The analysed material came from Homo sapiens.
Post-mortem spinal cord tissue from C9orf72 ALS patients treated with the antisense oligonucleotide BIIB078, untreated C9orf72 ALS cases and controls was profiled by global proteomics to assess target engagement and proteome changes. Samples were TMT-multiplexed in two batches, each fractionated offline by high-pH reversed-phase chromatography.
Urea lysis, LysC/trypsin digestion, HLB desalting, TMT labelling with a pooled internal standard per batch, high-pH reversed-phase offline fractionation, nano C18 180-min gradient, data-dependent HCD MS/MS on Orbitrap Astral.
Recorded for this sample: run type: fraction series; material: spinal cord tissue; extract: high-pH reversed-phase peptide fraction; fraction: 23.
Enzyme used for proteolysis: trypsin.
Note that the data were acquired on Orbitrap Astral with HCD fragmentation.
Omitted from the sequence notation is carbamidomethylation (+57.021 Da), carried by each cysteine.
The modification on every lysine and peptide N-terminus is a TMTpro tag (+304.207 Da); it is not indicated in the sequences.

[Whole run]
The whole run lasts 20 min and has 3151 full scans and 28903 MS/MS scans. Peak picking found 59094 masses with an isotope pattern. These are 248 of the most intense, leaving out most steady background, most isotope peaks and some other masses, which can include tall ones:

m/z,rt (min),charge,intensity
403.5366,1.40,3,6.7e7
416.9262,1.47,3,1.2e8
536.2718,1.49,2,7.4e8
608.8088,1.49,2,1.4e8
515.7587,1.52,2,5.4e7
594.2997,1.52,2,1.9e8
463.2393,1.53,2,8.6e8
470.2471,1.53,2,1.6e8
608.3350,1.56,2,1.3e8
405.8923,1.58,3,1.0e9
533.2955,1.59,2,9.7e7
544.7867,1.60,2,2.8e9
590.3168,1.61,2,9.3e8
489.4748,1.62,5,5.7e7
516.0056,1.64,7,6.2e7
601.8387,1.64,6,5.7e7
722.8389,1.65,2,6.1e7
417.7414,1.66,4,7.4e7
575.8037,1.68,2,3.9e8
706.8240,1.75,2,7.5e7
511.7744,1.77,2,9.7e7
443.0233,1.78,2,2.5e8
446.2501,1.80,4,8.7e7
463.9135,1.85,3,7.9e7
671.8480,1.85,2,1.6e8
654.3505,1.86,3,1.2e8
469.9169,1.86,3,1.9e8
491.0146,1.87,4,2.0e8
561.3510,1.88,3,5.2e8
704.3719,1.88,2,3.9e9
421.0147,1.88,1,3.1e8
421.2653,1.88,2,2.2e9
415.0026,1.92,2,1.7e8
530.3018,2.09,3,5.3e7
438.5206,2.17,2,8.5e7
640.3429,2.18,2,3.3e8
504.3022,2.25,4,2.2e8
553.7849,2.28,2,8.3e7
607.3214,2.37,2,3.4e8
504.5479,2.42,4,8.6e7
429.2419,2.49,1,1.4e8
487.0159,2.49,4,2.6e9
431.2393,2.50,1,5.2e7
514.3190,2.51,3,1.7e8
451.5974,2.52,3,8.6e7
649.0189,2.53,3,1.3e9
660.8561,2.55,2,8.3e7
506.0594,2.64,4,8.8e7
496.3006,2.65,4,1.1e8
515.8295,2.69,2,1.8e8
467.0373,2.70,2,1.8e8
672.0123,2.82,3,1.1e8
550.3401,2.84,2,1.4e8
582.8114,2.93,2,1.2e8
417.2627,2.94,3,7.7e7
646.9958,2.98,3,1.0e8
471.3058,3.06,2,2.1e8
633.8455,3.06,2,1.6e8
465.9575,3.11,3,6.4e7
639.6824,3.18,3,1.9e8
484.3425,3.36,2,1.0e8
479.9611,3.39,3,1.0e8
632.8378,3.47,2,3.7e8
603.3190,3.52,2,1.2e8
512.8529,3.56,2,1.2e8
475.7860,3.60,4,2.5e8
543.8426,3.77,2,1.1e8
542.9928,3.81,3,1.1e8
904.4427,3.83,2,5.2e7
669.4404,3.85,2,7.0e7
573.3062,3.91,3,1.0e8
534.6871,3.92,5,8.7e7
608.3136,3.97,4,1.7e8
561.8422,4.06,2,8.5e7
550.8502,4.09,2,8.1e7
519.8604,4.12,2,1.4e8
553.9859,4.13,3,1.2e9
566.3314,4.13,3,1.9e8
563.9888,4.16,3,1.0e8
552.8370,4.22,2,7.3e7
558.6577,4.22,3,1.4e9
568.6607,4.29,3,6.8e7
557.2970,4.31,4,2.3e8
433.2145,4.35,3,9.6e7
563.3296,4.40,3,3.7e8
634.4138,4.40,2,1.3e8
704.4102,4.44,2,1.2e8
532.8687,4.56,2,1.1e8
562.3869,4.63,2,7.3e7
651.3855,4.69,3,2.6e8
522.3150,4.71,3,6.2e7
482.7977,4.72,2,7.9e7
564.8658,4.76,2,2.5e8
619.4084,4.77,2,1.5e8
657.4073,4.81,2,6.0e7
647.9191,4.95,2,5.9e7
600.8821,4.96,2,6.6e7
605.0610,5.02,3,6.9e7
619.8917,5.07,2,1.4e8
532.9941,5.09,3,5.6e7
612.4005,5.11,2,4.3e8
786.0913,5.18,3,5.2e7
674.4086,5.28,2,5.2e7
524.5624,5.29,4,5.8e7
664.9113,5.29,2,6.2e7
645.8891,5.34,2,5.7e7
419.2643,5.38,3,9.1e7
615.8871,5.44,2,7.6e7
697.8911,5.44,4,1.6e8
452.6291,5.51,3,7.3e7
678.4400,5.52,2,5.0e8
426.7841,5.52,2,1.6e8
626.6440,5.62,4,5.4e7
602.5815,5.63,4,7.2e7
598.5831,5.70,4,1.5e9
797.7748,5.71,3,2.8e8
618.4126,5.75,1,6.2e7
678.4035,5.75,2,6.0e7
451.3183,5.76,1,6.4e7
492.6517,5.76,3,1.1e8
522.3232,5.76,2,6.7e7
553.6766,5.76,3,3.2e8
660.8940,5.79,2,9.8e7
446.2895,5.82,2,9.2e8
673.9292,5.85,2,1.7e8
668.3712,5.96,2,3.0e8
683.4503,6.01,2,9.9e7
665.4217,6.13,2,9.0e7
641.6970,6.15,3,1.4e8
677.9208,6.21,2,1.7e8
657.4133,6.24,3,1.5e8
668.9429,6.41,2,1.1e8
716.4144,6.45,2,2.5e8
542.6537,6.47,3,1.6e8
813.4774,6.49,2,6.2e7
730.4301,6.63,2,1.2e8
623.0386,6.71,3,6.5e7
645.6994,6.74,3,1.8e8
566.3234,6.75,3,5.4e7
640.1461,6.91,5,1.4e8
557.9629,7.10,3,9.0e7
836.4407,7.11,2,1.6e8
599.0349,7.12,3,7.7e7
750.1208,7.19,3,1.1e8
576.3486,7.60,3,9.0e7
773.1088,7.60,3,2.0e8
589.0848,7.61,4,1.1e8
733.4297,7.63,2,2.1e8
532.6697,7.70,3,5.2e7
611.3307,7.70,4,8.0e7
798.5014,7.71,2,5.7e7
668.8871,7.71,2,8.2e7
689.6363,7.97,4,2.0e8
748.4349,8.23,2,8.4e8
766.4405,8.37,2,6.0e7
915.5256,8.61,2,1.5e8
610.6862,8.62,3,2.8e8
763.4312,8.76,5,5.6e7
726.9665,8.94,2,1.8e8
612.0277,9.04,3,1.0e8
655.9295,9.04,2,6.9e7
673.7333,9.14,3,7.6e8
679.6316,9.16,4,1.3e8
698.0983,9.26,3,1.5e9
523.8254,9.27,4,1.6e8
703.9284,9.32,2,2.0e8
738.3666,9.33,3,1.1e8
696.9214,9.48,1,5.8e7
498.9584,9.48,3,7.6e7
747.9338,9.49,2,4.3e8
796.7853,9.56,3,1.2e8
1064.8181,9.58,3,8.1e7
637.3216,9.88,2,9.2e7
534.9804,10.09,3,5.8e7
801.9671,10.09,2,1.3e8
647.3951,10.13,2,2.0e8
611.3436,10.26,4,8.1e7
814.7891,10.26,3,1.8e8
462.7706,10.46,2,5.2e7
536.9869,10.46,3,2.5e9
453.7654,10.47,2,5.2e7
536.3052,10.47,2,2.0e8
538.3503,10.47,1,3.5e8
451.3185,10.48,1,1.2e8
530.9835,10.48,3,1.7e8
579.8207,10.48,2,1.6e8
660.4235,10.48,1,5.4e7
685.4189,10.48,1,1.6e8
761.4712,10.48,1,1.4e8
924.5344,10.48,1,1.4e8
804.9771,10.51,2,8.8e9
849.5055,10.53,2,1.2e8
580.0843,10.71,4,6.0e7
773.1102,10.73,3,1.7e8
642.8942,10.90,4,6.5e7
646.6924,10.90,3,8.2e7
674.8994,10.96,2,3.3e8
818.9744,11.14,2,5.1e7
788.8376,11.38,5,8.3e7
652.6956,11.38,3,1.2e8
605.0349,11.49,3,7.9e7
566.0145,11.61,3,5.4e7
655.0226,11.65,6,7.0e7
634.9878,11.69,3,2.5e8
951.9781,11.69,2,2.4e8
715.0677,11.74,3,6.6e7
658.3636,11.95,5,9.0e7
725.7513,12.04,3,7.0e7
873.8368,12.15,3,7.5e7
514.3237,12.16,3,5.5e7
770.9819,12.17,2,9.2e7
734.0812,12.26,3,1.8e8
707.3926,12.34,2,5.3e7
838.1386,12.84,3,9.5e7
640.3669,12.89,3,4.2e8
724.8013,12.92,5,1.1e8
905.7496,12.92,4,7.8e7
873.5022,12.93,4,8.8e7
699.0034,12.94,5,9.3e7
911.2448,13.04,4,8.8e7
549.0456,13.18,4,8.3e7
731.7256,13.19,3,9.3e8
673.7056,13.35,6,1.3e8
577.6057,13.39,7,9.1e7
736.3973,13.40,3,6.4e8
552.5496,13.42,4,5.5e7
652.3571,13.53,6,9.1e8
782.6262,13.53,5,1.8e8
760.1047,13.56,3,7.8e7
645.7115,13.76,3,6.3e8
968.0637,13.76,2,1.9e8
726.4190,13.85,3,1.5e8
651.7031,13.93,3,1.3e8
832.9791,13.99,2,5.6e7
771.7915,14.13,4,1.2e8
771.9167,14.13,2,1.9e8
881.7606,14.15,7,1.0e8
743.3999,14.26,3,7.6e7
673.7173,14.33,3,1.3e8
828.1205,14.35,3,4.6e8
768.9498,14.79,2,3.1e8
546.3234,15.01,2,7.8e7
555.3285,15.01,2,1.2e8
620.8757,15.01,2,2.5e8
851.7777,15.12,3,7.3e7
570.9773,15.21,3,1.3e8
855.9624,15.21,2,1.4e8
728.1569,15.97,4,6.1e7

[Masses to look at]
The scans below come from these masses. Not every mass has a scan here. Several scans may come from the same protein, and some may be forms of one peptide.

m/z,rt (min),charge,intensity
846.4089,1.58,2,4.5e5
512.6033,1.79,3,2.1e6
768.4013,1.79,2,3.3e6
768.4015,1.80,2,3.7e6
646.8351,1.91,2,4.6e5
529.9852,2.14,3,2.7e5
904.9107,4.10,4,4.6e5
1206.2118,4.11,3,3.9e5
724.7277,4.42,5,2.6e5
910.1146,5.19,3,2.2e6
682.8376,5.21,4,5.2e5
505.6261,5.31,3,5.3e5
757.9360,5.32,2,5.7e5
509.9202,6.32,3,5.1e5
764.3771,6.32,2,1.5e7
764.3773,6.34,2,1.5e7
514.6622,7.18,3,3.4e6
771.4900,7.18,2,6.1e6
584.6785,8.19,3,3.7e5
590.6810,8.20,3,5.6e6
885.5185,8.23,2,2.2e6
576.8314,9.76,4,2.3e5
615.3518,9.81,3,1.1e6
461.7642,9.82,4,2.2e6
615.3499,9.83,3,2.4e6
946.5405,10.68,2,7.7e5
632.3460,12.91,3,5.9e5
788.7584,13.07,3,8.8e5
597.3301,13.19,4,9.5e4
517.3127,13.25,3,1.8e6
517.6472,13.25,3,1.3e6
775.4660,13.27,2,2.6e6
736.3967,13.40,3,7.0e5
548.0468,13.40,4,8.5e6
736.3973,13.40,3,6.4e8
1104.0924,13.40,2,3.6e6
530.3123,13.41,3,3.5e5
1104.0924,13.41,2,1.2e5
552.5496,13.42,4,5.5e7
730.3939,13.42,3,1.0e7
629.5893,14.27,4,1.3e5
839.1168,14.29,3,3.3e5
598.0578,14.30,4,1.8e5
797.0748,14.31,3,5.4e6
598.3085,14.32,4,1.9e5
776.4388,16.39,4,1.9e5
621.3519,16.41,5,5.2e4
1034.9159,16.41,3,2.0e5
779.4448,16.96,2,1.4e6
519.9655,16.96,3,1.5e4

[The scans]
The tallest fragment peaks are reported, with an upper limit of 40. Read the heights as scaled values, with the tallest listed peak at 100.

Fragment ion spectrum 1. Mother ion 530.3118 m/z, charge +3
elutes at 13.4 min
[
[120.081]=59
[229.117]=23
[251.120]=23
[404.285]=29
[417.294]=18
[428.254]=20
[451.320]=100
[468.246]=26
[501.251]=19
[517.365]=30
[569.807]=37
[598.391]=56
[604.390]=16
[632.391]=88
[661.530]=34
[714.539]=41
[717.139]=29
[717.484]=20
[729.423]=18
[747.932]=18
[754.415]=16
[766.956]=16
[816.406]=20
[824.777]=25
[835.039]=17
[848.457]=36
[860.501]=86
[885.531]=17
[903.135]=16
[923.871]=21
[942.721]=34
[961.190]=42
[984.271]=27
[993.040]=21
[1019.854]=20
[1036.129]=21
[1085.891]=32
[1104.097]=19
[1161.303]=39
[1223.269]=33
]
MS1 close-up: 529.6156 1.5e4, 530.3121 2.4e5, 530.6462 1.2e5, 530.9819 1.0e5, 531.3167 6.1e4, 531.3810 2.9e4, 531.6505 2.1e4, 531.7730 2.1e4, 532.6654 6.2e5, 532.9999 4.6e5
Proposed sequence: VIDLDMFK
Confidence: 0.99
Next best: none close
Peak labels: 120.081: immonium F | 404.285: b1 | 451.320: y1 | 517.365: b2 | 598.391: y2 | 604.390: a3 | 632.391: b3 | 729.423: y3 | 860.501: b5

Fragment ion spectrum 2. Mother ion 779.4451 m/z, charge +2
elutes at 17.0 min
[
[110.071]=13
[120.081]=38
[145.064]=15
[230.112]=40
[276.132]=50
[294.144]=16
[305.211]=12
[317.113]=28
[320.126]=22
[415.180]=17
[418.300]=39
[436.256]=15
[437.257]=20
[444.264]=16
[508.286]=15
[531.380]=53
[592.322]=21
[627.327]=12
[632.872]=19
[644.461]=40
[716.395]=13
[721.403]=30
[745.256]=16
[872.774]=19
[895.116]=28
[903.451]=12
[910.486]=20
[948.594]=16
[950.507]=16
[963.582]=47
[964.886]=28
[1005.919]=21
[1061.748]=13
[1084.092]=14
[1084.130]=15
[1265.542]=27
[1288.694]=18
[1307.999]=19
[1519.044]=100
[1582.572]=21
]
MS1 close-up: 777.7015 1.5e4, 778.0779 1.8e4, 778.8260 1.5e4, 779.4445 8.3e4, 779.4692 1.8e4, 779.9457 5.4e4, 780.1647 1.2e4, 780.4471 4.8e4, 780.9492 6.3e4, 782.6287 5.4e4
Proposed sequence: LLLFGDSITQF
Confidence: 0.99
Next best: none close
Peak labels: 120.081: immonium F | 276.132: y2-18 | 294.144: y2 | 305.211: cleaved tag | 320.126: int(FGD) | 418.300: b1 | 508.286: y4 | 531.380: b2 | 644.461: b3 | 963.582: b6

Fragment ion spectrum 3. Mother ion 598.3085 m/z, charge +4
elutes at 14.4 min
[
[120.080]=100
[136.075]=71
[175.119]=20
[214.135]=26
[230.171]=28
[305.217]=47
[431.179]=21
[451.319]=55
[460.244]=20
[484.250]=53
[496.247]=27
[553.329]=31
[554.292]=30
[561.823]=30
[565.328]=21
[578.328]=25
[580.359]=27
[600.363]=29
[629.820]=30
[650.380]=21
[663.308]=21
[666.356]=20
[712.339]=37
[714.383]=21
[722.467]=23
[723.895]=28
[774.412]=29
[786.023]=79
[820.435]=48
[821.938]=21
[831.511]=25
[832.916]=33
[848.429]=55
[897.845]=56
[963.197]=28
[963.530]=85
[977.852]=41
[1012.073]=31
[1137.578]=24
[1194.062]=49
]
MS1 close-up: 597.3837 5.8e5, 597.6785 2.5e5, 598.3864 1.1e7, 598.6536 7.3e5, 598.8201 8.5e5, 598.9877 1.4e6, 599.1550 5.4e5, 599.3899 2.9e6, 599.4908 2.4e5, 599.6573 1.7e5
Proposed sequence: FTYGFQNIVDAYGIGTYR isolated at M+1
Confidence: 0.45
Next best: none close
Peak labels: 120.080: immonium F | 136.075: immonium Y | 175.119: y1 | 305.217: cleaved tag | 496.247: y4 | 553.329: b2 | 666.356: y6

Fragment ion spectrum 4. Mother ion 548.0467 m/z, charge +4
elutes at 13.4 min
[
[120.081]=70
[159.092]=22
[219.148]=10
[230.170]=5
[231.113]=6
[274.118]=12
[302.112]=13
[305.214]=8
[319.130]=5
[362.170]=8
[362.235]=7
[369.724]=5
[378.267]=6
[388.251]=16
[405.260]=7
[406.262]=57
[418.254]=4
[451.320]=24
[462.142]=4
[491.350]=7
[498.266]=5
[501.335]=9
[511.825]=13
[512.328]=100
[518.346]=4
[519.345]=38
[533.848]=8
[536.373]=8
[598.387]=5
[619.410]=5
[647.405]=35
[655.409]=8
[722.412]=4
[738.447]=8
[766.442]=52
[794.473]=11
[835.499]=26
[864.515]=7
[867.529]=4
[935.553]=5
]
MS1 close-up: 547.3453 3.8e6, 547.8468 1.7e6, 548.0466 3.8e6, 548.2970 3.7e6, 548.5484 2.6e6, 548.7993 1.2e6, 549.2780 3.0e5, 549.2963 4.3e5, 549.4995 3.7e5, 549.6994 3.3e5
Proposed sequence: TIQFVDWCPT(-18.01)GFK
Confidence: 0.90
Next best: none close
Peak labels: 120.081: immonium F | 159.092: immonium W | 274.118: int(DW-28) | 302.112: int(DW) | 305.214: cleaved tag | 362.170: int(FVD) | 369.724: y4(2+) | 378.267: a1 | 406.262: b1 | 418.254: y5(2+) | 451.320: y1 | 462.142: int(DWC) | 491.350: a2 | 498.266: y6(2+) | 501.335: b2-18 | 519.345: b2 | 598.387: y2 | 619.410: a3 | 647.405: b3 | 655.409: y3 | 738.447: y4 | 794.473: b4 | 835.499: y5

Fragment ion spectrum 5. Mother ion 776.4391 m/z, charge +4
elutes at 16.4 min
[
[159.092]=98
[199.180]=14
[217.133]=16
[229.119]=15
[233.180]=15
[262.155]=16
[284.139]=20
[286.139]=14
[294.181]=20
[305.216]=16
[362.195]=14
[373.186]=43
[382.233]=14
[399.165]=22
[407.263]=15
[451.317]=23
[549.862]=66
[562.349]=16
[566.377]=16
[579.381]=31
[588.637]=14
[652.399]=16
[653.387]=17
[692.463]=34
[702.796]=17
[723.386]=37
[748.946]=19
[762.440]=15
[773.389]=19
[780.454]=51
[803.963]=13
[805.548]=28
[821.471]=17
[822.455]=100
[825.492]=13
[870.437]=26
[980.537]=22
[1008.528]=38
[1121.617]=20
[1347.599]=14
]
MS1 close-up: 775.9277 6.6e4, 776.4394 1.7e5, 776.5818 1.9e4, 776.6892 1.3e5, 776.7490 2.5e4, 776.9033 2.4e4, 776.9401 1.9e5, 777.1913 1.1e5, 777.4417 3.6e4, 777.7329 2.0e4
Proposed sequence: TTSEVWLIDGLSPWDPPVLIQK
Confidence: 0.90
Next best: none close
Peak labels: 159.092: immonium W | 229.119: int(EV) | 284.139: int(PW) | 286.139: int(IDG) | 294.181: int(PPV) | 305.216: cleaved tag | 399.165: int(PWD) | 407.263: int(PPVL) | 451.317: y1 | 549.862: y7(2+) | 562.349: y2-17 | 579.381: y2 | 692.463: y3 | 723.386: b4 | 748.946: y10(2+) | 805.548: y4 | 822.455: b5 | 980.537: a6 | 1008.528: b6 | 1121.617: b7

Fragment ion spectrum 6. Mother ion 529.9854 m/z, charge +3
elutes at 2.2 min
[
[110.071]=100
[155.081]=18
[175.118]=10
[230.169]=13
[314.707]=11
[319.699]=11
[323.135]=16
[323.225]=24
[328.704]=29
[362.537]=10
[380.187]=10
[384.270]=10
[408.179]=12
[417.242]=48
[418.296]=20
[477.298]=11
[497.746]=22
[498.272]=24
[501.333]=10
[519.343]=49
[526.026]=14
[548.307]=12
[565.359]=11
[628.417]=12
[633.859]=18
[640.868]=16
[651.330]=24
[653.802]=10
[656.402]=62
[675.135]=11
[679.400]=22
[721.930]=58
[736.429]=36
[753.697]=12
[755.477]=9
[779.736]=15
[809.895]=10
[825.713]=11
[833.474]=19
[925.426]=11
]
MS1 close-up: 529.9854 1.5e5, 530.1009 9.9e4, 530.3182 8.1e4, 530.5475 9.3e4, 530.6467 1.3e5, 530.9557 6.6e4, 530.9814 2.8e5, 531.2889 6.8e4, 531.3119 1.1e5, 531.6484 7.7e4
Proposed sequence: ITHVPGGGNK
Confidence: 0.99
Next best: none close
Peak labels: 110.071: immonium H | 155.081: int(PG) | 319.699: b3-18(2+) | 328.704: b3(2+) | 417.242: y6(2+) | 418.296: b1 | 501.333: b2-18 | 519.343: b2 | 565.359: y2 | 656.402: b3 | 679.400: y4 | 736.429: y5 | 755.477: b4 | 833.474: y6

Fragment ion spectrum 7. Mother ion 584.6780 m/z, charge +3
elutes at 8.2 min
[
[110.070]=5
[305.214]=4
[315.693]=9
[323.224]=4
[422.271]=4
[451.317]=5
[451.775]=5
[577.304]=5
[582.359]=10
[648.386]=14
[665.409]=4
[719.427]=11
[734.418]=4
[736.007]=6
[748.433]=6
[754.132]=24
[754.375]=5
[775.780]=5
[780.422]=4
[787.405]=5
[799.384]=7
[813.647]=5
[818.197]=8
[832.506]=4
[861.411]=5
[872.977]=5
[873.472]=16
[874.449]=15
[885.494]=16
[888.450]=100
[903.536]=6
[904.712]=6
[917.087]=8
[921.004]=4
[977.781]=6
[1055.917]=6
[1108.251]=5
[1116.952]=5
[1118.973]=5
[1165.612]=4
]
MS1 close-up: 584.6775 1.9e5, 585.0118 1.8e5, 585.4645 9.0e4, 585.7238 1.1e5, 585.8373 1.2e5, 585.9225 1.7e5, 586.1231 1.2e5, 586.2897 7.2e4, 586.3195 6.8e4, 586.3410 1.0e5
Proposed sequence: EITALAPST(-18.01)MK
Confidence: 0.50
Next best: EITALAPS(-18.01)TMK (confidence 0.35)
Peak labels, assuming the first: 305.214: cleaved tag | 451.317: y1 | 582.359: y2 | 648.386: b3 | 719.427: b4 | 734.418: y4-18 | 832.506: b5 | 903.536: b6

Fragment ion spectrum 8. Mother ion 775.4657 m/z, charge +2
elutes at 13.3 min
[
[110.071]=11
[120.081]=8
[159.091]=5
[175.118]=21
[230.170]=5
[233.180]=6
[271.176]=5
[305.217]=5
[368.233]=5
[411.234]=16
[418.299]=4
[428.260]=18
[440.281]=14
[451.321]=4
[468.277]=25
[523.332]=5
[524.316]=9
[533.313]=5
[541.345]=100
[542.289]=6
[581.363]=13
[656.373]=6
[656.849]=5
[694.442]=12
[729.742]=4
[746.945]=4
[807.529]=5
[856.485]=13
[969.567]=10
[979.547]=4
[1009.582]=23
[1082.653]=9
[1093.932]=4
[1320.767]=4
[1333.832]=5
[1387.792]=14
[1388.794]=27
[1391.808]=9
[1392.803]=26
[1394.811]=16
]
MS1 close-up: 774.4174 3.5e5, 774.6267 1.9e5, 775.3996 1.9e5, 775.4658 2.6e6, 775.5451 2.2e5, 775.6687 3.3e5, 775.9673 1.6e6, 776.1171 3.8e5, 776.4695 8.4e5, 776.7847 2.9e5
Proposed sequence: YLLLSDLPGVR
Confidence: 0.99
Next best: none close
Peak labels: 175.118: y1 | 271.176: y5(2+) | 411.234: y4-17 | 428.260: y4 | 440.281: a1 | 468.277: b1 | 524.316: y5-17 | 533.313: y10-17(2+) | 541.345: y5 | 581.363: b2 | 656.373: y6 | 694.442: b3 | 807.529: b4 | 856.485: y8 | 969.567: y9 | 1009.582: b6 | 1082.653: y10

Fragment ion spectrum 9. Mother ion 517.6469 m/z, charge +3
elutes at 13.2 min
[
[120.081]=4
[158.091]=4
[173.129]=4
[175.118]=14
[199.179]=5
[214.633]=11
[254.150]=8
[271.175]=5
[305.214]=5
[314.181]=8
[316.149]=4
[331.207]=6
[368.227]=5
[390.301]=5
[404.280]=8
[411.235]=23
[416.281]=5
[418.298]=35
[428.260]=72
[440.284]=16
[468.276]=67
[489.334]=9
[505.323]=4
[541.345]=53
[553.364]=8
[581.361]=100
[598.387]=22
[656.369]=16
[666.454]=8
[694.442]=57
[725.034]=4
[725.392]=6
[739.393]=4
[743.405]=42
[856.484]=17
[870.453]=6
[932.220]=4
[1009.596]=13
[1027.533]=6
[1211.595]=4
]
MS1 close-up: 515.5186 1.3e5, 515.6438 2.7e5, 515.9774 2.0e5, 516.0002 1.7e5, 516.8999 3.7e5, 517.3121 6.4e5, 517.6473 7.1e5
Proposed sequence: YLLLSDLPGVR isolated at M+1
Confidence: 0.99
Next best: none close
Peak labels: 158.091: y1-17 | 175.118: y1 | 214.633: y4(2+) | 254.150: int(PGV) | 271.175: y5(2+) | 305.214: cleaved tag | 314.181: y3-17 | 316.149: int(LSD) | 331.207: y3 | 411.235: y4-17 | 428.260: y4 | 440.284: a1 | 468.276: b1 | 541.345: y5 | 553.364: a2 | 581.361: b2 | 656.369: y6 | 666.454: a3 | 694.442: b3 | 725.392: y7-18 | 743.405: y7 | 856.484: y8

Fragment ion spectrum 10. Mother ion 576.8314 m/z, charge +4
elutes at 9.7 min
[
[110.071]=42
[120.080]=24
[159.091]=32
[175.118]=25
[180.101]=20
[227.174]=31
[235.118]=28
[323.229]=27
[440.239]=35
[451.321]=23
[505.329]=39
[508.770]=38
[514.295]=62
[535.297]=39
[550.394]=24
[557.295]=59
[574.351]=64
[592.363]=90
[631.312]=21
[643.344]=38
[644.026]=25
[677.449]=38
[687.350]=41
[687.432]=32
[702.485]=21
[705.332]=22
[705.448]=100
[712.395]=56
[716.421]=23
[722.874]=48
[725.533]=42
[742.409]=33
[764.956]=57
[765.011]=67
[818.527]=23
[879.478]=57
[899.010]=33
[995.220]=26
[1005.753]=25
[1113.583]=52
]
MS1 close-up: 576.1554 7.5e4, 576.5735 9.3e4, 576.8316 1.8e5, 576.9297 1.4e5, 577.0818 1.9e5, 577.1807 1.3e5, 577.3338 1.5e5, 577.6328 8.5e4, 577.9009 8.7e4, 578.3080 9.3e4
Proposed sequence: LSSLIILM(+15.99)PHHVEPLER
Confidence: 0.99
Next best: none close
Peak labels: 110.071: immonium H | 175.118: y1 | 227.174: int(LI) | 235.118: int(PH) | 440.239: y7(2+) | 505.329: b2 | 508.770: y8(2+) | 514.295: y4 | 557.295: y9(2+) | 574.351: b3-18 | 592.363: b3 | 643.344: y5 | 677.449: a4 | 687.350: y11(2+) | 687.432: b4-18 | 705.448: b4 | 742.409: y6 | 818.527: b5 | 879.478: y7 | 1113.583: y9

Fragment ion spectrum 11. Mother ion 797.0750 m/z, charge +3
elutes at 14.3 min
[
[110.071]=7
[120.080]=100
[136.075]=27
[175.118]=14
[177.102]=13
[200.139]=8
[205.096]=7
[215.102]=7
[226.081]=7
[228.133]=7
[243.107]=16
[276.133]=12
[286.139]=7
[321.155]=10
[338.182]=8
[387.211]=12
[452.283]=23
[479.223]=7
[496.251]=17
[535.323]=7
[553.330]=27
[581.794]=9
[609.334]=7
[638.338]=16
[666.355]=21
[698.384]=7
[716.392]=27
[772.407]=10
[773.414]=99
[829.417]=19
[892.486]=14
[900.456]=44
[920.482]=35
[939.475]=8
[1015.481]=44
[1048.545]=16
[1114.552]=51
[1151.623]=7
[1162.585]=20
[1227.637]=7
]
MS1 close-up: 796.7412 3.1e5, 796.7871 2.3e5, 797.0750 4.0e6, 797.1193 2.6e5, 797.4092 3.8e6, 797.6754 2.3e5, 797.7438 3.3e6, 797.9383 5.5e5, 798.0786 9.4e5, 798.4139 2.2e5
Proposed sequence: FTYGFQNIVDAYGIGTYR
Confidence: 0.99
Next best: none close
Peak labels: 120.080: immonium F | 136.075: immonium Y | 175.118: y1 | 177.102: int(GF-28) | 200.139: int(NI-28) | 205.096: int(GF) | 215.102: int(VD) | 228.133: int(NI) | 243.107: int(QN) | 276.133: int(FQ) | 286.139: int(VDA) | 321.155: y2-17 | 338.182: y2 | 452.283: b1 | 479.223: y4-17 | 496.251: y4 | 535.323: b2-18 | 553.330: b2 | 609.334: y5 | 666.355: y6 | 698.384: b3-18 | 716.392: b3 | 773.414: b4 | 829.417: y7 | 892.486: a5 | 900.456: y8 | 920.482: b5 | 1015.481: y9 | 1048.545: b6 | 1114.552: y10 | 1162.585: b7 | 1227.637: y11

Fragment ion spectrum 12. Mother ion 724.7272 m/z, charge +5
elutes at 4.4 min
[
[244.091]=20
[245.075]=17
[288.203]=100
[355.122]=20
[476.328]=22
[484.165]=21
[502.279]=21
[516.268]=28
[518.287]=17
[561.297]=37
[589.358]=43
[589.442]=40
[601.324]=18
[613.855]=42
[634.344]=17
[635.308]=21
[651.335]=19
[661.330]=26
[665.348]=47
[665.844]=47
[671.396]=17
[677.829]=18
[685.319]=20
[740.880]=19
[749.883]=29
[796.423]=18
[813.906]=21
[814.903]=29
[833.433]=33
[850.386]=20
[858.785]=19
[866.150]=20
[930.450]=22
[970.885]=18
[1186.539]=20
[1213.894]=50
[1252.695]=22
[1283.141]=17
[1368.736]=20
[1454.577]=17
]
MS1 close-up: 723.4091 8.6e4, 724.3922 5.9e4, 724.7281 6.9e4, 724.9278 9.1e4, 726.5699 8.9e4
Proposed sequence: TAMSTPHVAEPAENEQDEQDEN(+0.98)GAEASADLR isolated at M+2
Confidence: 0.35
Next best: TAMSTPHVAEPAEN(+0.98)EQDEQDENGAEASADLR isolated at M+2 (confidence 0.15)
Peak labels, assuming the first: 244.091: int(N(+0.98)GA) | 288.203: y2 | 561.297: y5 | 665.348: b10(2+) | 665.844: b10(2+) isotope | 796.423: b5 | 813.906: b13(2+)

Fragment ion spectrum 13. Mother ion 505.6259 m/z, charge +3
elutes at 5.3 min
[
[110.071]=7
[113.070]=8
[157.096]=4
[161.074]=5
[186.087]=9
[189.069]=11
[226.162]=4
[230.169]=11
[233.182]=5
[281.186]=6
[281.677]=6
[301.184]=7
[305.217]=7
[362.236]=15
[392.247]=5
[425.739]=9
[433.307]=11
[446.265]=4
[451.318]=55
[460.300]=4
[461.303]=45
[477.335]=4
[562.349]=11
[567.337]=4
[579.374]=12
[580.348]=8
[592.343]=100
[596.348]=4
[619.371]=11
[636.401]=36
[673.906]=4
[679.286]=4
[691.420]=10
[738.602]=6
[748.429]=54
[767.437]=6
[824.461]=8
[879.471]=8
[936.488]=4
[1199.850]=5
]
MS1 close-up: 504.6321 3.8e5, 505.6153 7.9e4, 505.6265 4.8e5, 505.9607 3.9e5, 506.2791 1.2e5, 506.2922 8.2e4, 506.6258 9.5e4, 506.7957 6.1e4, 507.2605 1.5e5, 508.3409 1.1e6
Proposed sequence: GVMVGMGQK
Confidence: 0.99
Next best: none close
Peak labels: 157.096: int(VG) | 161.074: int(GM-28) | 186.087: int(GQ) | 189.069: int(GM) | 226.162: y1(2+) | 281.677: y2-17(2+) | 362.236: b1 | 433.307: a2 | 451.318: y1 | 461.303: b2 | 562.349: y2-17 | 579.374: y2 | 592.343: b3 | 619.371: y3-17 | 636.401: y3 | 691.420: b4 | 748.429: b5 | 767.437: y4 | 824.461: y5 | 879.471: b6 | 936.488: b7

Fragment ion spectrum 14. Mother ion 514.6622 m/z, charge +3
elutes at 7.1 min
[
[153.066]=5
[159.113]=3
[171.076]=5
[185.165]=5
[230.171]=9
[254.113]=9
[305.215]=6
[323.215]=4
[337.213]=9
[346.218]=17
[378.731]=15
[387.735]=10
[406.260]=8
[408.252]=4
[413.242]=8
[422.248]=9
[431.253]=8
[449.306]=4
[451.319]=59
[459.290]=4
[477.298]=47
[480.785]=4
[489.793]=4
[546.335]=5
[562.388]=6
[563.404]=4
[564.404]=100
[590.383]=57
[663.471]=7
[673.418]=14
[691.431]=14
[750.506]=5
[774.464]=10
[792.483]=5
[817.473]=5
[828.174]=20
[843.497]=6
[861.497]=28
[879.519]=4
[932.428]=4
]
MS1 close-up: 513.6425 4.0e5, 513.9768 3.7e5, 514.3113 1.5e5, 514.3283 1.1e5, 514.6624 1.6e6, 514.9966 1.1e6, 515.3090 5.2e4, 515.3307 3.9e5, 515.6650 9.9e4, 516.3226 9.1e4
Proposed sequence: TALTTSVLK
Confidence: 0.99
Next best: none close
Peak labels: 305.215: cleaved tag | 406.260: b1 | 449.306: a2 | 451.319: y1 | 459.290: b2-18 | 477.298: b2 | 562.388: a3 | 564.404: y2 | 590.383: b3 | 663.471: y3 | 673.418: b4-18 | 691.431: b4 | 750.506: y4 | 774.464: b5-18 | 792.483: b5 | 861.497: b6-18 | 879.519: b6

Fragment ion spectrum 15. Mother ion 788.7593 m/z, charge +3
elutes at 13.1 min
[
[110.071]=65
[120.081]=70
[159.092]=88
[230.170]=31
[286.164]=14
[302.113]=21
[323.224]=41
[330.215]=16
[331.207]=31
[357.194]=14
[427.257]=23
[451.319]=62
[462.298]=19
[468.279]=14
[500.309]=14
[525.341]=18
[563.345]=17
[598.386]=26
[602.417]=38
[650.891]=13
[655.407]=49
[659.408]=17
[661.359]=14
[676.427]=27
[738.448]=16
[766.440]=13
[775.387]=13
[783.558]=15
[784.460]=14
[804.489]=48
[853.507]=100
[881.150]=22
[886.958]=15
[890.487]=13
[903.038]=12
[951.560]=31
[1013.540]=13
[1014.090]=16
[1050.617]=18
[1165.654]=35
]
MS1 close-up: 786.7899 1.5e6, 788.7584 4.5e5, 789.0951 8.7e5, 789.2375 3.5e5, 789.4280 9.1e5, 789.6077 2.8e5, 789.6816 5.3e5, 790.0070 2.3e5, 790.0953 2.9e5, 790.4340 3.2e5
Relative to scan 4, the neutral mass is about 175.10 Da heavier. The peaks in common include scan 4's y1, y2 and y3.
Proposed sequence: R(+0.98)TIQFVDWCPTGFK
Confidence: 0.90
Next best: none close
Peak labels: 120.081: immonium F | 159.092: immonium W | 302.113: int(DW) | 427.257: y5(2+) | 451.319: y1 | 462.298: b1 | 563.345: b2 | 598.386: y2 | 655.407: y3 | 659.408: b3-17 | 676.427: b3 | 738.448: y4-18 | 804.489: b4 | 853.507: y5 | 951.560: b5 | 1013.540: y6 | 1050.617: b6 | 1165.654: b7

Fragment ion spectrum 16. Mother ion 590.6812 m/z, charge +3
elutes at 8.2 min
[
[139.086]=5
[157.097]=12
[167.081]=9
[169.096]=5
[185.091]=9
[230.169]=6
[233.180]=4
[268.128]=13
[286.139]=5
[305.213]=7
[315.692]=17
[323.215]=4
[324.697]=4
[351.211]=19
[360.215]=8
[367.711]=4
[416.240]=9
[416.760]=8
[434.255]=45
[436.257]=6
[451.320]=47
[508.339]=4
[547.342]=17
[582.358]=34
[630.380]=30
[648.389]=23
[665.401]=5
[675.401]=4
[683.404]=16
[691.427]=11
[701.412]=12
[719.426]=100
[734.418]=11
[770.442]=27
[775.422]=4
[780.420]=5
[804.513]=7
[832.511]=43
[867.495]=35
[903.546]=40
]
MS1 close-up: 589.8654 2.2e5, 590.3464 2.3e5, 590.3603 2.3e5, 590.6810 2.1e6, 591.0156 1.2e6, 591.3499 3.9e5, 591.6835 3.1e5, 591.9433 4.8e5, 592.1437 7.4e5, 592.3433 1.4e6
Proposed sequence: EITALAPSTMK
Confidence: 0.99
Next best: none close
Peak labels: 157.097: int(PS-28) | 167.081: int(PS-18) | 169.096: int(AP) | 185.091: int(PS) | 268.128: int(PST-18) | 286.139: int(PST) | 305.213: cleaved tag | 434.255: b1 | 451.320: y1 | 547.342: b2 | 582.358: y2 | 630.380: b3-18 | 648.389: b3 | 665.401: y3-18 | 683.404: y3 | 691.427: a4 | 701.412: b4-18 | 719.426: b4 | 770.442: y4 | 804.513: a5 | 832.511: b5 | 867.495: y5 | 903.546: b6

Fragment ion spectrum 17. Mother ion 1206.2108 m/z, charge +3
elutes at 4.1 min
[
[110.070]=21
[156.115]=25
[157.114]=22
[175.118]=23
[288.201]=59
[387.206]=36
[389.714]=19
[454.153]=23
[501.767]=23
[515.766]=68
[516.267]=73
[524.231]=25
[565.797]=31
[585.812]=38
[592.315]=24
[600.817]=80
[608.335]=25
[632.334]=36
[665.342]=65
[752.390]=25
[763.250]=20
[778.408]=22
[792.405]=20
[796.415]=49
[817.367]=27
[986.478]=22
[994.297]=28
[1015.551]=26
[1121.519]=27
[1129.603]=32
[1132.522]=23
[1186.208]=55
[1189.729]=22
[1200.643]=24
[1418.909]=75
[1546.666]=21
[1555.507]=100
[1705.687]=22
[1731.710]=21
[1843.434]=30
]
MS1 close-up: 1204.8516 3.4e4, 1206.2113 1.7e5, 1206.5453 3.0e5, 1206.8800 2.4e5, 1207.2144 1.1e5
Proposed sequence: TAMSTPHVAEPAENEQDEQDENGAEASADLR
Confidence: 0.90
Next best: none close
Peak labels: 110.070: immonium H | 175.118: y1 | 288.201: y2 | 515.766: b7(2+) | 516.267: b7(2+) isotope | 600.817: b9(2+) | 608.335: b3 | 632.334: y6 | 665.342: b10(2+) | 778.408: b5-18 | 796.415: b5 | 1121.519: b18(2+) | 1129.603: b8 | 1132.522: y11 | 1200.643: b9

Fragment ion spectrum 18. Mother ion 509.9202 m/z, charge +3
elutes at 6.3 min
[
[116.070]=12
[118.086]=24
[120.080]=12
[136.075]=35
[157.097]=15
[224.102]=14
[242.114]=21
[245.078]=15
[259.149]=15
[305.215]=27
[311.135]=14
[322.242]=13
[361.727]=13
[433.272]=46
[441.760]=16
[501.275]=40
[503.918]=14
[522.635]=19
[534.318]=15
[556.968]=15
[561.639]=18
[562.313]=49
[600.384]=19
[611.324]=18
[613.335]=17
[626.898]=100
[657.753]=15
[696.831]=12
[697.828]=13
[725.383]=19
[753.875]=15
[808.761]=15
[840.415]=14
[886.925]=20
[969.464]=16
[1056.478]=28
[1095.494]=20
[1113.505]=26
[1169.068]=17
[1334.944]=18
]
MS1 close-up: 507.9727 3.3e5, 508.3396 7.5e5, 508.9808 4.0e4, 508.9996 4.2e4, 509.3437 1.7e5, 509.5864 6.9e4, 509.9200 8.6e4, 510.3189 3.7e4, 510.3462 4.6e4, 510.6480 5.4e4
Proposed sequence: QEYDESGPSIV
Confidence: 0.99
Next best: none close
Peak labels: 118.086: y1 | 136.075: immonium Y | 224.102: int(SGP-18) | 242.114: int(SGP) | 305.215: cleaved tag | 433.272: b1 | 503.918: precursor-18(3+) | 534.318: a2 | 562.313: b2 | 725.383: b3 | 840.415: b4 | 969.464: b5 | 1056.478: b6 | 1095.494: y10 | 1113.505: b7

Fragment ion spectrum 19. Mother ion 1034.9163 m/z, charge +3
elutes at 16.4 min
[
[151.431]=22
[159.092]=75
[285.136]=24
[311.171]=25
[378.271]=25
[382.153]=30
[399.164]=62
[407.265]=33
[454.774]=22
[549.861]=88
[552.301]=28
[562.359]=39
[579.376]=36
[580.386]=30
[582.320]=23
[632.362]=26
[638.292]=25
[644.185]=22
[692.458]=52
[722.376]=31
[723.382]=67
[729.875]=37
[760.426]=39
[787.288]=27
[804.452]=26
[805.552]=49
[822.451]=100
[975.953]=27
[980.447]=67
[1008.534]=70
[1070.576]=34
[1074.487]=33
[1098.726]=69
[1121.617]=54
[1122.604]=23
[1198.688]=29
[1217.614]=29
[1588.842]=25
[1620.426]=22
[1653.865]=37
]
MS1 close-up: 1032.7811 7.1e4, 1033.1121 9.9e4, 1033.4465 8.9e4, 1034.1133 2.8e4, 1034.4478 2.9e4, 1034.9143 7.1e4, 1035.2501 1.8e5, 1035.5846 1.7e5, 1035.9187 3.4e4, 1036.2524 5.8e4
Same neutral mass as scan 5, at another charge and at about the same time. Recurring here: that scan's b4, b5, b6, b7, y2, y3, y4 and y7(2+).
Proposed sequence: TTSEVWLIDGLSPWDPPVLIQK
Confidence: 0.90
Next best: none close
Peak labels: 159.092: immonium W | 378.271: a1 | 399.164: int(PWD) | 407.265: int(PPVL) | 549.861: y7(2+) | 562.359: y2-17 | 579.376: y2 | 692.458: y3 | 723.382: b4 | 804.452: b5-18 | 805.552: y4 | 822.451: b5 | 1008.534: b6 | 1098.726: y7 | 1121.617: b7 | 1588.842: b12-18

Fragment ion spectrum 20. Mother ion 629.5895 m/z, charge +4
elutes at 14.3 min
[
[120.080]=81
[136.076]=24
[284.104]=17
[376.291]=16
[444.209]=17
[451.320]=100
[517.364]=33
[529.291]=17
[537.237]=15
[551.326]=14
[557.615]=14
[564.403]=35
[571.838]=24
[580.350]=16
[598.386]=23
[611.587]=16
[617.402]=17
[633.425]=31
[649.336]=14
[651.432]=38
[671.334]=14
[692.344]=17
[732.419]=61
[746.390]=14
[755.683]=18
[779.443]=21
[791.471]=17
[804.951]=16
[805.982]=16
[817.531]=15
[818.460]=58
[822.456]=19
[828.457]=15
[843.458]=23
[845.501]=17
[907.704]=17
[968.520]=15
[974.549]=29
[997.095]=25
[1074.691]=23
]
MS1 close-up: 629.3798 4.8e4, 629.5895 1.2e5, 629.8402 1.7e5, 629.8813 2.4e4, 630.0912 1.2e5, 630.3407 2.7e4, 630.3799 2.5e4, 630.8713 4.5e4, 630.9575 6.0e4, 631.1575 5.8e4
Proposed sequence: IAQDLEM(+15.99)YGVNYFSIK
Confidence: 0.90
Next best: none close
Peak labels: 120.080: immonium F | 136.076: immonium Y | 451.320: y1 | 564.403: y2 | 617.402: b3 | 633.425: y3-18 | 651.432: y3 | 732.419: b4 | 845.501: b5 | 974.549: b6

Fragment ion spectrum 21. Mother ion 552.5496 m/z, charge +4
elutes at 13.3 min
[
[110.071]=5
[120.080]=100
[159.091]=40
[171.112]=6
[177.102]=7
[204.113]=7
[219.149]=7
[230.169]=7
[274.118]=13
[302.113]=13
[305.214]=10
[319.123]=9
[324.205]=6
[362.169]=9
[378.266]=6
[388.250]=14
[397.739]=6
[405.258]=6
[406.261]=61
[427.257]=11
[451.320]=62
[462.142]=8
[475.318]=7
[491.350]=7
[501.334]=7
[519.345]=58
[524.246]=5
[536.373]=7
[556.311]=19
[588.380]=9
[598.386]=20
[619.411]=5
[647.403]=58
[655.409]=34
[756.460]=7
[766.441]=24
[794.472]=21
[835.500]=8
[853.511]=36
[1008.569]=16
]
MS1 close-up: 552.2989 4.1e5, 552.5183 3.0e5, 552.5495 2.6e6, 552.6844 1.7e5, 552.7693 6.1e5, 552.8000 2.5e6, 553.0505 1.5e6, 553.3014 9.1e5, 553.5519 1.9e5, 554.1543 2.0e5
Against scan 4, this peptide measures about 18.01 Da heavier. The peaks in common include that scan's b1, b2, b3, b4, y1, y2 and y3. Moved by the same mass, divided by the ion's charge: that scan's y4 to 756.460, y5 to 853.511, y5(2+) to 427.257.
Proposed sequence: TIQFVDWCPTGFK
Confidence: 0.99
Next best: none close
Peak labels: 120.080: immonium F | 159.091: immonium W | 274.118: int(DW-28) | 302.113: int(DW) | 305.214: cleaved tag | 362.169: int(FVD) | 378.266: a1 | 406.261: b1 | 427.257: y5(2+) | 451.320: y1 | 462.142: int(DWC) | 491.350: a2 | 501.334: b2-18 | 519.345: b2 | 598.386: y2 | 619.411: a3 | 647.403: b3 | 655.409: y3 | 756.460: y4 | 794.472: b4 | 835.500: y5-18 | 853.511: y5 | 1008.569: b6

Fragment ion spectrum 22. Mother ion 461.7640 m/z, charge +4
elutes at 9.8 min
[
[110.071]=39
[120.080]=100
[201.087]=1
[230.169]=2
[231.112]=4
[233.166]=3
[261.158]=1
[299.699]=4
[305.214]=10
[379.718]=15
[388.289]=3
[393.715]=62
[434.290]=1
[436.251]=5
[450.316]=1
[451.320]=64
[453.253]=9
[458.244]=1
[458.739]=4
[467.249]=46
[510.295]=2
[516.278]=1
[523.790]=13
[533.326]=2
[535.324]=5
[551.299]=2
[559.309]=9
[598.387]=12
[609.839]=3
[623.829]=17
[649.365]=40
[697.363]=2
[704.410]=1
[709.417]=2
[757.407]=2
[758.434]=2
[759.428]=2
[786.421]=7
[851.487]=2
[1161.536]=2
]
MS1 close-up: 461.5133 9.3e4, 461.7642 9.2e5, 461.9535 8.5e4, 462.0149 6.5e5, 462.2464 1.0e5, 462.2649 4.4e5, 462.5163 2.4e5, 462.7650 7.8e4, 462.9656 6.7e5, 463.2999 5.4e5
Proposed sequence: MVNHFIAEFK
Confidence: 0.99
Next best: none close
Peak labels: 110.071: immonium H | 120.080: immonium F | 201.087: int(AE) | 233.166: int(FI-28) | 261.158: int(FI) | 299.699: y2(2+) | 305.214: cleaved tag | 393.715: b4(2+) | 434.290: y1-17 | 436.251: b1 | 451.320: y1 | 458.244: b5-18(2+) | 458.739: b5-17(2+) | 467.249: b5(2+) | 523.790: b6(2+) | 535.324: b2 | 559.309: b7(2+) | 598.387: y2 | 623.829: b8(2+) | 649.365: b3 | 697.363: b9(2+) | 709.417: y3-18 | 786.421: b4

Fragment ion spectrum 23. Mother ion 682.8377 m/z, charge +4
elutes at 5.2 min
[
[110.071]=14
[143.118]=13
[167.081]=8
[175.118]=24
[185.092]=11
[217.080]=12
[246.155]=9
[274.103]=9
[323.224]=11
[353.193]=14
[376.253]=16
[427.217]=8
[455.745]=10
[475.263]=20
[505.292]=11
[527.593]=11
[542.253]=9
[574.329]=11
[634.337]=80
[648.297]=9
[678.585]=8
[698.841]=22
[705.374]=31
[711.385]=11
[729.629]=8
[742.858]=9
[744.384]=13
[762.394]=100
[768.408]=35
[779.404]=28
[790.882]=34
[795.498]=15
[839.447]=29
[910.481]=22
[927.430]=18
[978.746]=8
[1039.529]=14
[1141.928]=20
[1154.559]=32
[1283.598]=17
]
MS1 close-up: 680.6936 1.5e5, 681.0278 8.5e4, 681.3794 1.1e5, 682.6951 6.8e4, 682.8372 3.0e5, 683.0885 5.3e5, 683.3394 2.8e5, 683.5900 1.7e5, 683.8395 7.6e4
Proposed sequence: AEEAGIGDTPSLEDEAAGHVTQAR
Confidence: 0.99
Next best: none close
Peak labels: 110.071: immonium H | 167.081: int(PS-18) | 175.118: y1 | 185.092: int(PS) | 217.080: int(DT) | 246.155: y2 | 274.103: int(GDT) | 376.253: b1 | 427.217: int(PSLE) | 455.745: y9(2+) | 475.263: y4 | 505.292: b2 | 527.593: y15(3+) | 574.329: y5 | 634.337: b3 | 678.585: precursor-17(4+) | 698.841: y13(2+) | 705.374: b4 | 711.385: y6 | 744.384: b5-18 | 762.394: b5 | 768.408: y7 | 790.882: y15(2+) | 839.447: y8 | 910.481: y9 | 927.430: y18(2+) | 1039.529: y10 | 1154.559: y11 | 1283.598: y12

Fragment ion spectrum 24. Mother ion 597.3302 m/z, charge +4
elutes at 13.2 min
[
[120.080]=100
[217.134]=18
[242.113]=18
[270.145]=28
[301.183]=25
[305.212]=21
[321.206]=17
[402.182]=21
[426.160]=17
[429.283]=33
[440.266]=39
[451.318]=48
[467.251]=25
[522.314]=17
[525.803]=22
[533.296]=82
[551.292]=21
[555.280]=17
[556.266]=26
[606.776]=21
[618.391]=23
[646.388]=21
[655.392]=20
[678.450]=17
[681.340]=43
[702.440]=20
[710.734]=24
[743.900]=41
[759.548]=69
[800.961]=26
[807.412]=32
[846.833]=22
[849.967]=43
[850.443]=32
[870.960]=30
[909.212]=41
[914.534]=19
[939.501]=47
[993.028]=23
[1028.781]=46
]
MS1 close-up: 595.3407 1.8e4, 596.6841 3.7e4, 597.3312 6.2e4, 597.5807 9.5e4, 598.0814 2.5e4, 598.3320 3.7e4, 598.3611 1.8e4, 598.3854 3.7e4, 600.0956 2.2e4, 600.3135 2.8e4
Proposed sequence: NNLCPSGSNIISNLFK
Confidence: 0.60
Next best: none close
Peak labels: 120.080: immonium F | 242.113: int(PSG) | 305.212: cleaved tag | 451.318: y1 | 533.296: b2 | 618.391: a3 | 646.388: b3 | 870.960: y13(2+)

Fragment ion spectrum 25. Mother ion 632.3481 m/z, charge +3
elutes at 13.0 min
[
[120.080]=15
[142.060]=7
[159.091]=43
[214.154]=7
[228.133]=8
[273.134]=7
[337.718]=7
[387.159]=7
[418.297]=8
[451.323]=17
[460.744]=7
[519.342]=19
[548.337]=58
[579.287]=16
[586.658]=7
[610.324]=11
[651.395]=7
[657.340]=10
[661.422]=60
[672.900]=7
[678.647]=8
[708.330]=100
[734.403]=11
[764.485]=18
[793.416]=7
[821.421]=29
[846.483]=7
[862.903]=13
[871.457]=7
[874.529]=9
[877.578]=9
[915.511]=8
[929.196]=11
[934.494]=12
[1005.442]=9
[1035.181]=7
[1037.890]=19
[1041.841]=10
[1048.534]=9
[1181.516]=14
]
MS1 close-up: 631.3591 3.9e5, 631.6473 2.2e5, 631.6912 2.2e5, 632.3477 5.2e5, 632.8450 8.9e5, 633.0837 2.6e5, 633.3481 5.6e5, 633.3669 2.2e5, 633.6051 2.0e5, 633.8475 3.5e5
Proposed sequence: CNEIINWLD(-18.01)K
Confidence: 0.90
Next best: none close
Peak labels: 159.091: immonium W | 228.133: int(IN) | 451.323: y1 | 548.337: y2 | 579.287: b2 | 661.422: y3 | 708.330: b3 | 793.416: a4 | 821.421: b4 | 934.494: b5 | 1048.534: b6

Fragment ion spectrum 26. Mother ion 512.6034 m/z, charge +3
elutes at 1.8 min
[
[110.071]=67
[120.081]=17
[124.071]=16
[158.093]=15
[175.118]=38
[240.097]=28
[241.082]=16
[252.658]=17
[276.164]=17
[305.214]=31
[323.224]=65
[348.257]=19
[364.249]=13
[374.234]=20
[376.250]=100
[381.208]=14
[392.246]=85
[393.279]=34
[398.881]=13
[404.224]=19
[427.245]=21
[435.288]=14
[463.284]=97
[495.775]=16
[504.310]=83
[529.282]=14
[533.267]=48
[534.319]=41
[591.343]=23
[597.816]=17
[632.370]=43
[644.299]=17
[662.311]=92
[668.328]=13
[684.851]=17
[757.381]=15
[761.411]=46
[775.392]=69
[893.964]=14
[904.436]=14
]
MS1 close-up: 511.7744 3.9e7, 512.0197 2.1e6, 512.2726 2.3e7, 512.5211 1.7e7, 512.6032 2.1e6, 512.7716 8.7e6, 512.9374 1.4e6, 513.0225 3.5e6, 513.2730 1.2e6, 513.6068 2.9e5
Proposed sequence: AQQELEEQTR
Confidence: 0.99
Next best: none close
Peak labels: 158.093: y1-17 | 175.118: y1 | 276.164: y2 | 305.214: cleaved tag | 348.257: a1 | 376.250: b1 | 404.224: y3 | 504.310: b2 | 533.267: y4 | 632.370: b3 | 644.299: y5-18 | 662.311: y5 | 757.381: y6-18 | 761.411: b4 | 775.392: y6 | 904.436: y7

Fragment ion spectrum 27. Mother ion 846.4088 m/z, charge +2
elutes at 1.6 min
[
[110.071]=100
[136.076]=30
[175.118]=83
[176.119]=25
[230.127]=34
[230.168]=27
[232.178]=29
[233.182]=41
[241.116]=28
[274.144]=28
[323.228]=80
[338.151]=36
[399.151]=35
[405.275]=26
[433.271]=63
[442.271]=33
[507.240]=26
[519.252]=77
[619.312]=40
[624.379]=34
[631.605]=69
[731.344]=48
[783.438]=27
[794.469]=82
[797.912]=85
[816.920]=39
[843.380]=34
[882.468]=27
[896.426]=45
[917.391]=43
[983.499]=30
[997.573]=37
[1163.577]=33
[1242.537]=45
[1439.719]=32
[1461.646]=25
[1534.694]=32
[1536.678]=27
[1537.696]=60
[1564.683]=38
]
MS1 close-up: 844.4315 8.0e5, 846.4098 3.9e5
Proposed sequence: QPSGTGPEDTEGGR
Confidence: 0.90
Next best: none close
Peak labels: 175.118: y1 | 405.275: a1 | 433.271: b1 | 519.252: y5 | 917.391: y9 | 1242.537: y13-17

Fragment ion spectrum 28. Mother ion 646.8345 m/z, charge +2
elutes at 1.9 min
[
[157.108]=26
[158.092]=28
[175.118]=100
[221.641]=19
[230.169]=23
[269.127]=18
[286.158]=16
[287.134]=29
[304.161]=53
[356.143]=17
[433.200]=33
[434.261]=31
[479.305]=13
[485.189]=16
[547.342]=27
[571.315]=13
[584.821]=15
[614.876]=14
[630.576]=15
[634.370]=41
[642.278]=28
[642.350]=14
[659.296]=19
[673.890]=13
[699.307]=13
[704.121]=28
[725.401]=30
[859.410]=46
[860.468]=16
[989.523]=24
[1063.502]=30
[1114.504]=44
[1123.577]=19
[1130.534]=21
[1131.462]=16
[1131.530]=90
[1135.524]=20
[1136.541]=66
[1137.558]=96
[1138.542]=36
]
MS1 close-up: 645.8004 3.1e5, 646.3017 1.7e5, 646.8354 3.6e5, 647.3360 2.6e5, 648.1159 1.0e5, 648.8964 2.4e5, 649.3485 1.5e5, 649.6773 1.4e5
Proposed sequence: ELSPEEER
Confidence: 0.99
Next best: none close
Peak labels: 157.108: y1-18 | 158.092: y1-17 | 175.118: y1 | 287.134: y2-17 | 304.161: y2 | 356.143: int(PEE) | 433.200: y3 | 434.261: b1 | 485.189: int(PEEE) | 547.342: b2 | 634.370: b3 | 642.278: y5-17 | 659.296: y5 | 859.410: y7 | 860.468: b5 | 989.523: b6

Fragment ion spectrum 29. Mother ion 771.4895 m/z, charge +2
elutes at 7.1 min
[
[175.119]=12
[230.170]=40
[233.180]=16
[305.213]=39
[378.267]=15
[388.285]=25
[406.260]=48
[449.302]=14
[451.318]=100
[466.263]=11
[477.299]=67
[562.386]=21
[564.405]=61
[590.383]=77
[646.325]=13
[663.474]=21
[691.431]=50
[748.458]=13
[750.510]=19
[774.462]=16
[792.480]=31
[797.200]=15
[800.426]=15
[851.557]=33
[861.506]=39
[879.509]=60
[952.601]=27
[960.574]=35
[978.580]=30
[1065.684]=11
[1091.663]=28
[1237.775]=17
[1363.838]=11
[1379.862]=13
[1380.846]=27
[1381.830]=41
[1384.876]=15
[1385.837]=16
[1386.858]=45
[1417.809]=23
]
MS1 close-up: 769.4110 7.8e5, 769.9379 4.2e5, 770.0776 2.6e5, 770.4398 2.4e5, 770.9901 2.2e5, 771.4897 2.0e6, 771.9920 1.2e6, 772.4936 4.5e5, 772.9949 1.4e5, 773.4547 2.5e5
The same neutral mass as scan 14, at another charge and at about the same time. Recurring here: scan 14's b3, b4, b5, b6, y1, y2, y3 and y4.
Proposed sequence: TALTTSVLK
Confidence: 0.99
Next best: none close
Peak labels: 305.213: cleaved tag | 378.267: a1 | 406.260: b1 | 449.302: a2 | 451.318: y1 | 477.299: b2 | 562.386: a3 | 564.405: y2 | 590.383: b3 | 663.474: y3 | 691.431: b4 | 750.510: y4 | 774.462: b5-18 | 792.480: b5 | 851.557: y5 | 861.506: b6-18 | 879.509: b6 | 952.601: y6 | 960.574: b7-18 | 978.580: b7 | 1065.684: y7 | 1091.663: b8

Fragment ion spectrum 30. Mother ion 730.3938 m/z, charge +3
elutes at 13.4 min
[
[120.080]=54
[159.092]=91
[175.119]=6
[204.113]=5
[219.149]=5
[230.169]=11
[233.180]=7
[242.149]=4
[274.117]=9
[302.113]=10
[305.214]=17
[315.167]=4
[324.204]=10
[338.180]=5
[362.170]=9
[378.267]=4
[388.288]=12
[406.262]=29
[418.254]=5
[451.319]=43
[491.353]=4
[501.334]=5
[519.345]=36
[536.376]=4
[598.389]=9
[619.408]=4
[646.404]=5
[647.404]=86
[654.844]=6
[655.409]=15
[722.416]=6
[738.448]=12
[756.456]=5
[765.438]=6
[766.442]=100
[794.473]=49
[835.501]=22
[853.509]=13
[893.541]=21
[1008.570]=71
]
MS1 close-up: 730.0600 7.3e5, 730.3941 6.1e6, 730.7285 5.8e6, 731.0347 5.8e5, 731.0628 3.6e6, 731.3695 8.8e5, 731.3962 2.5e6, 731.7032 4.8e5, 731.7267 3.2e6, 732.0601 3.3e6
The same neutral mass and time as scan 4, whose b2, b3, b4, y2, y3, y4, y5 and y5(2+) recur. So this is probably the same peptide, though this scan can't settle it alone.
Proposed sequence: unknown

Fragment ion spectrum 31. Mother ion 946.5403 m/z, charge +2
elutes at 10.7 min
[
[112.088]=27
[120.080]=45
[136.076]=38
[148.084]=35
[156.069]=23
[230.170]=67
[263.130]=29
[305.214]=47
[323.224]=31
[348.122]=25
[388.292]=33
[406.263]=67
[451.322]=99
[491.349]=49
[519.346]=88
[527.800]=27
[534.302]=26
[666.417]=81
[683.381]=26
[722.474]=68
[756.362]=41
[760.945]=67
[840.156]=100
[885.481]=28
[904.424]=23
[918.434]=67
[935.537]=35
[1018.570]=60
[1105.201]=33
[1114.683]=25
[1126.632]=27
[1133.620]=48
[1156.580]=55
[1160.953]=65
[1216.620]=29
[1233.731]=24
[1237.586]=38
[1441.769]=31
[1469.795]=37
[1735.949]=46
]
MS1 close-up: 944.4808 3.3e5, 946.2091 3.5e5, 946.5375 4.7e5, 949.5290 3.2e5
Proposed sequence: TIFFGANDSALK
Confidence: 0.70
Next best: none close
Peak labels: 120.080: immonium F | 305.214: cleaved tag | 406.263: b1 | 451.322: y1 | 491.349: a2 | 519.346: b2 | 666.417: b3 | 722.474: y4 | 1441.769: b11 | 1469.795: y11-17

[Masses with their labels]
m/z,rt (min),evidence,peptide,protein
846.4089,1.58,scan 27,QPSGTGPEDTEGGR,MAPT
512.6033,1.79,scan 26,AQQELEEQTR,MSN
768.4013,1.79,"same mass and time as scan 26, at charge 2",AQQELEEQTR,MSN
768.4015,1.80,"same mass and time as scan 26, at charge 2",AQQELEEQTR,MSN
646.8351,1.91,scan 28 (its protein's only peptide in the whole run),ELSPEEER,GYG2 (rests on one peptide)
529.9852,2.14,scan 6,ITHVPGGGNK,MAPT
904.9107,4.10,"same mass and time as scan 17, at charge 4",TAMSTPHVAEPAENEQDEQDENGAEASADLR,MSN
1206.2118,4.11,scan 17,TAMSTPHVAEPAENEQDEQDENGAEASADLR,MSN
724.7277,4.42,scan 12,TAMSTPHVAEPAENEQDEQDEN(+0.98)GAEASADLR isolated at M+2 (only a guess),"MSN, if the peptide is right"
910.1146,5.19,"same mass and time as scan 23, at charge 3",AEEAGIGDTPSLEDEAAGHVTQAR,a variant or close relative of MAPT
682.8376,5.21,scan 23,AEEAGIGDTPSLEDEAAGHVTQAR,a variant or close relative of MAPT
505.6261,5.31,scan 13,GVMVGMGQK,ACTG1 (or a close relative)
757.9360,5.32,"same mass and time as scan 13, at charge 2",GVMVGMGQK,ACTG1 (or a close relative)
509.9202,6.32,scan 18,QEYDESGPSIV,ACTG1 (or a close relative)
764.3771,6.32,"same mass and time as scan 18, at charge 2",QEYDESGPSIV,ACTG1 (or a close relative)
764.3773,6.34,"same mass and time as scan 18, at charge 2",QEYDESGPSIV,ACTG1 (or a close relative)
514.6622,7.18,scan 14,TALTTSVLK,CD81
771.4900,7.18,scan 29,TALTTSVLK,CD81
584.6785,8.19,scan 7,EITALAPST(-18.01)MK (site uncertain),ACTG1 (or a close relative)
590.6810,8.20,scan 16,EITALAPSTMK,ACTG1 (or a close relative)
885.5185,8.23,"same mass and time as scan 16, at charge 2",EITALAPSTMK,ACTG1 (or a close relative)
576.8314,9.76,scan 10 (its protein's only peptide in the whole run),LSSLIILM(+15.99)PHHVEPLER,SERPINH1 (rests on one peptide)
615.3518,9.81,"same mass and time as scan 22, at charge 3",MVNHFIAEFK,HSPA8
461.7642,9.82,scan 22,MVNHFIAEFK,HSPA8
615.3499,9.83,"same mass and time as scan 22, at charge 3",MVNHFIAEFK,HSPA8
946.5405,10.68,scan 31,TIFFGANDSALK (uncertain),"IAH1, if the peptide is right"
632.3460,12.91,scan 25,CNEIINWLD(-18.01)K,HSPA8
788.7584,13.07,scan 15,R(+0.98)TIQFVDWCPTGFK,TUBA1A (or a close relative)
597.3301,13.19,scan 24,NNLCPSGSNIISNLFK (uncertain),"CD81, if the peptide is right"
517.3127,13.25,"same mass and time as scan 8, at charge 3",YLLLSDLPGVR,DMAC2L
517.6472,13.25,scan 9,YLLLSDLPGVR isolated at M+1,DMAC2L
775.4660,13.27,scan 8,YLLLSDLPGVR,DMAC2L
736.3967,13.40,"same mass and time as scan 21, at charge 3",TIQFVDWCPTGFK,TUBA1A (or a close relative)
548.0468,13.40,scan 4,TIQFVDWCPT(-18.01)GFK,TUBA1A (or a close relative)
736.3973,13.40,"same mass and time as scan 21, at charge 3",TIQFVDWCPTGFK,TUBA1A (or a close relative)
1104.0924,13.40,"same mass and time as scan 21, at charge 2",TIQFVDWCPTGFK,TUBA1A (or a close relative)
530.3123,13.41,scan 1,VIDLDMFK,PREPL
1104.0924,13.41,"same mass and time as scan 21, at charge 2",TIQFVDWCPTGFK,TUBA1A (or a close relative)
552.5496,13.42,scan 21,TIQFVDWCPTGFK,TUBA1A (or a close relative)
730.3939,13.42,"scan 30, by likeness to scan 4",TIQFVDWCPT(-18.01)GFK,TUBA1A (or a close relative)
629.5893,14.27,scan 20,IAQDLEM(+15.99)YGVNYFSIK,MSN
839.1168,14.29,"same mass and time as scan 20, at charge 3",IAQDLEM(+15.99)YGVNYFSIK,MSN
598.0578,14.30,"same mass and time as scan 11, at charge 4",FTYGFQNIVDAYGIGTYR,ATP6V0A1
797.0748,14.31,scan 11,FTYGFQNIVDAYGIGTYR,ATP6V0A1
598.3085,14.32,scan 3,FTYGFQNIVDAYGIGTYR isolated at M+1 (only a guess),"ATP6V0A1, if the peptide is right"
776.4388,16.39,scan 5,TTSEVWLIDGLSPWDPPVLIQK,PREPL
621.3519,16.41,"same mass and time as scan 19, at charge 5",TTSEVWLIDGLSPWDPPVLIQK,PREPL
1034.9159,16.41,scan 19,TTSEVWLIDGLSPWDPPVLIQK,PREPL
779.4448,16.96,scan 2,LLLFGDSITQF,IAH1
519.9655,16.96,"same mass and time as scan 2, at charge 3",LLLFGDSITQF,IAH1

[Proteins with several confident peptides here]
- Scans 1, 5 and 19: 2 peptides of Prolyl endopeptidase-like (PREPL, Q4J6C6). These scans cover residues 273-294 and 349-356 of its 727 residues.
- Scans 4, 15 and 21: 2 peptides of Tubulin alpha-1A chain (TUBA1A, Q71U36). These scans cover residues 339-352 of its 451 residues. Each could also come from a close relative.
- Scans 6, 23 and 27: 3 peptides of Microtubule-associated protein tau (MAPT, P10636) or of its close relatives.
- Scans 7, 13, 16 and 18: 3 peptides of Actin, cytoplasmic 2 (ACTG1, P63261). These scans cover residues 42-50, 316-326 and 360-370 of its 375 residues. Each could also come from a close relative.
- Scans 17, 20 and 26: 3 peptides of Moesin (MSN, P26038). These scans cover residues 194-209, 361-370 and 465-495 of its 577 residues. Scan 12 may belong here too.
- Scans 22 and 25: 2 peptides of Heat shock cognate 71 kDa protein (HSPA8, P11142). These scans cover residues 237-246 and 574-583 of its 646 residues.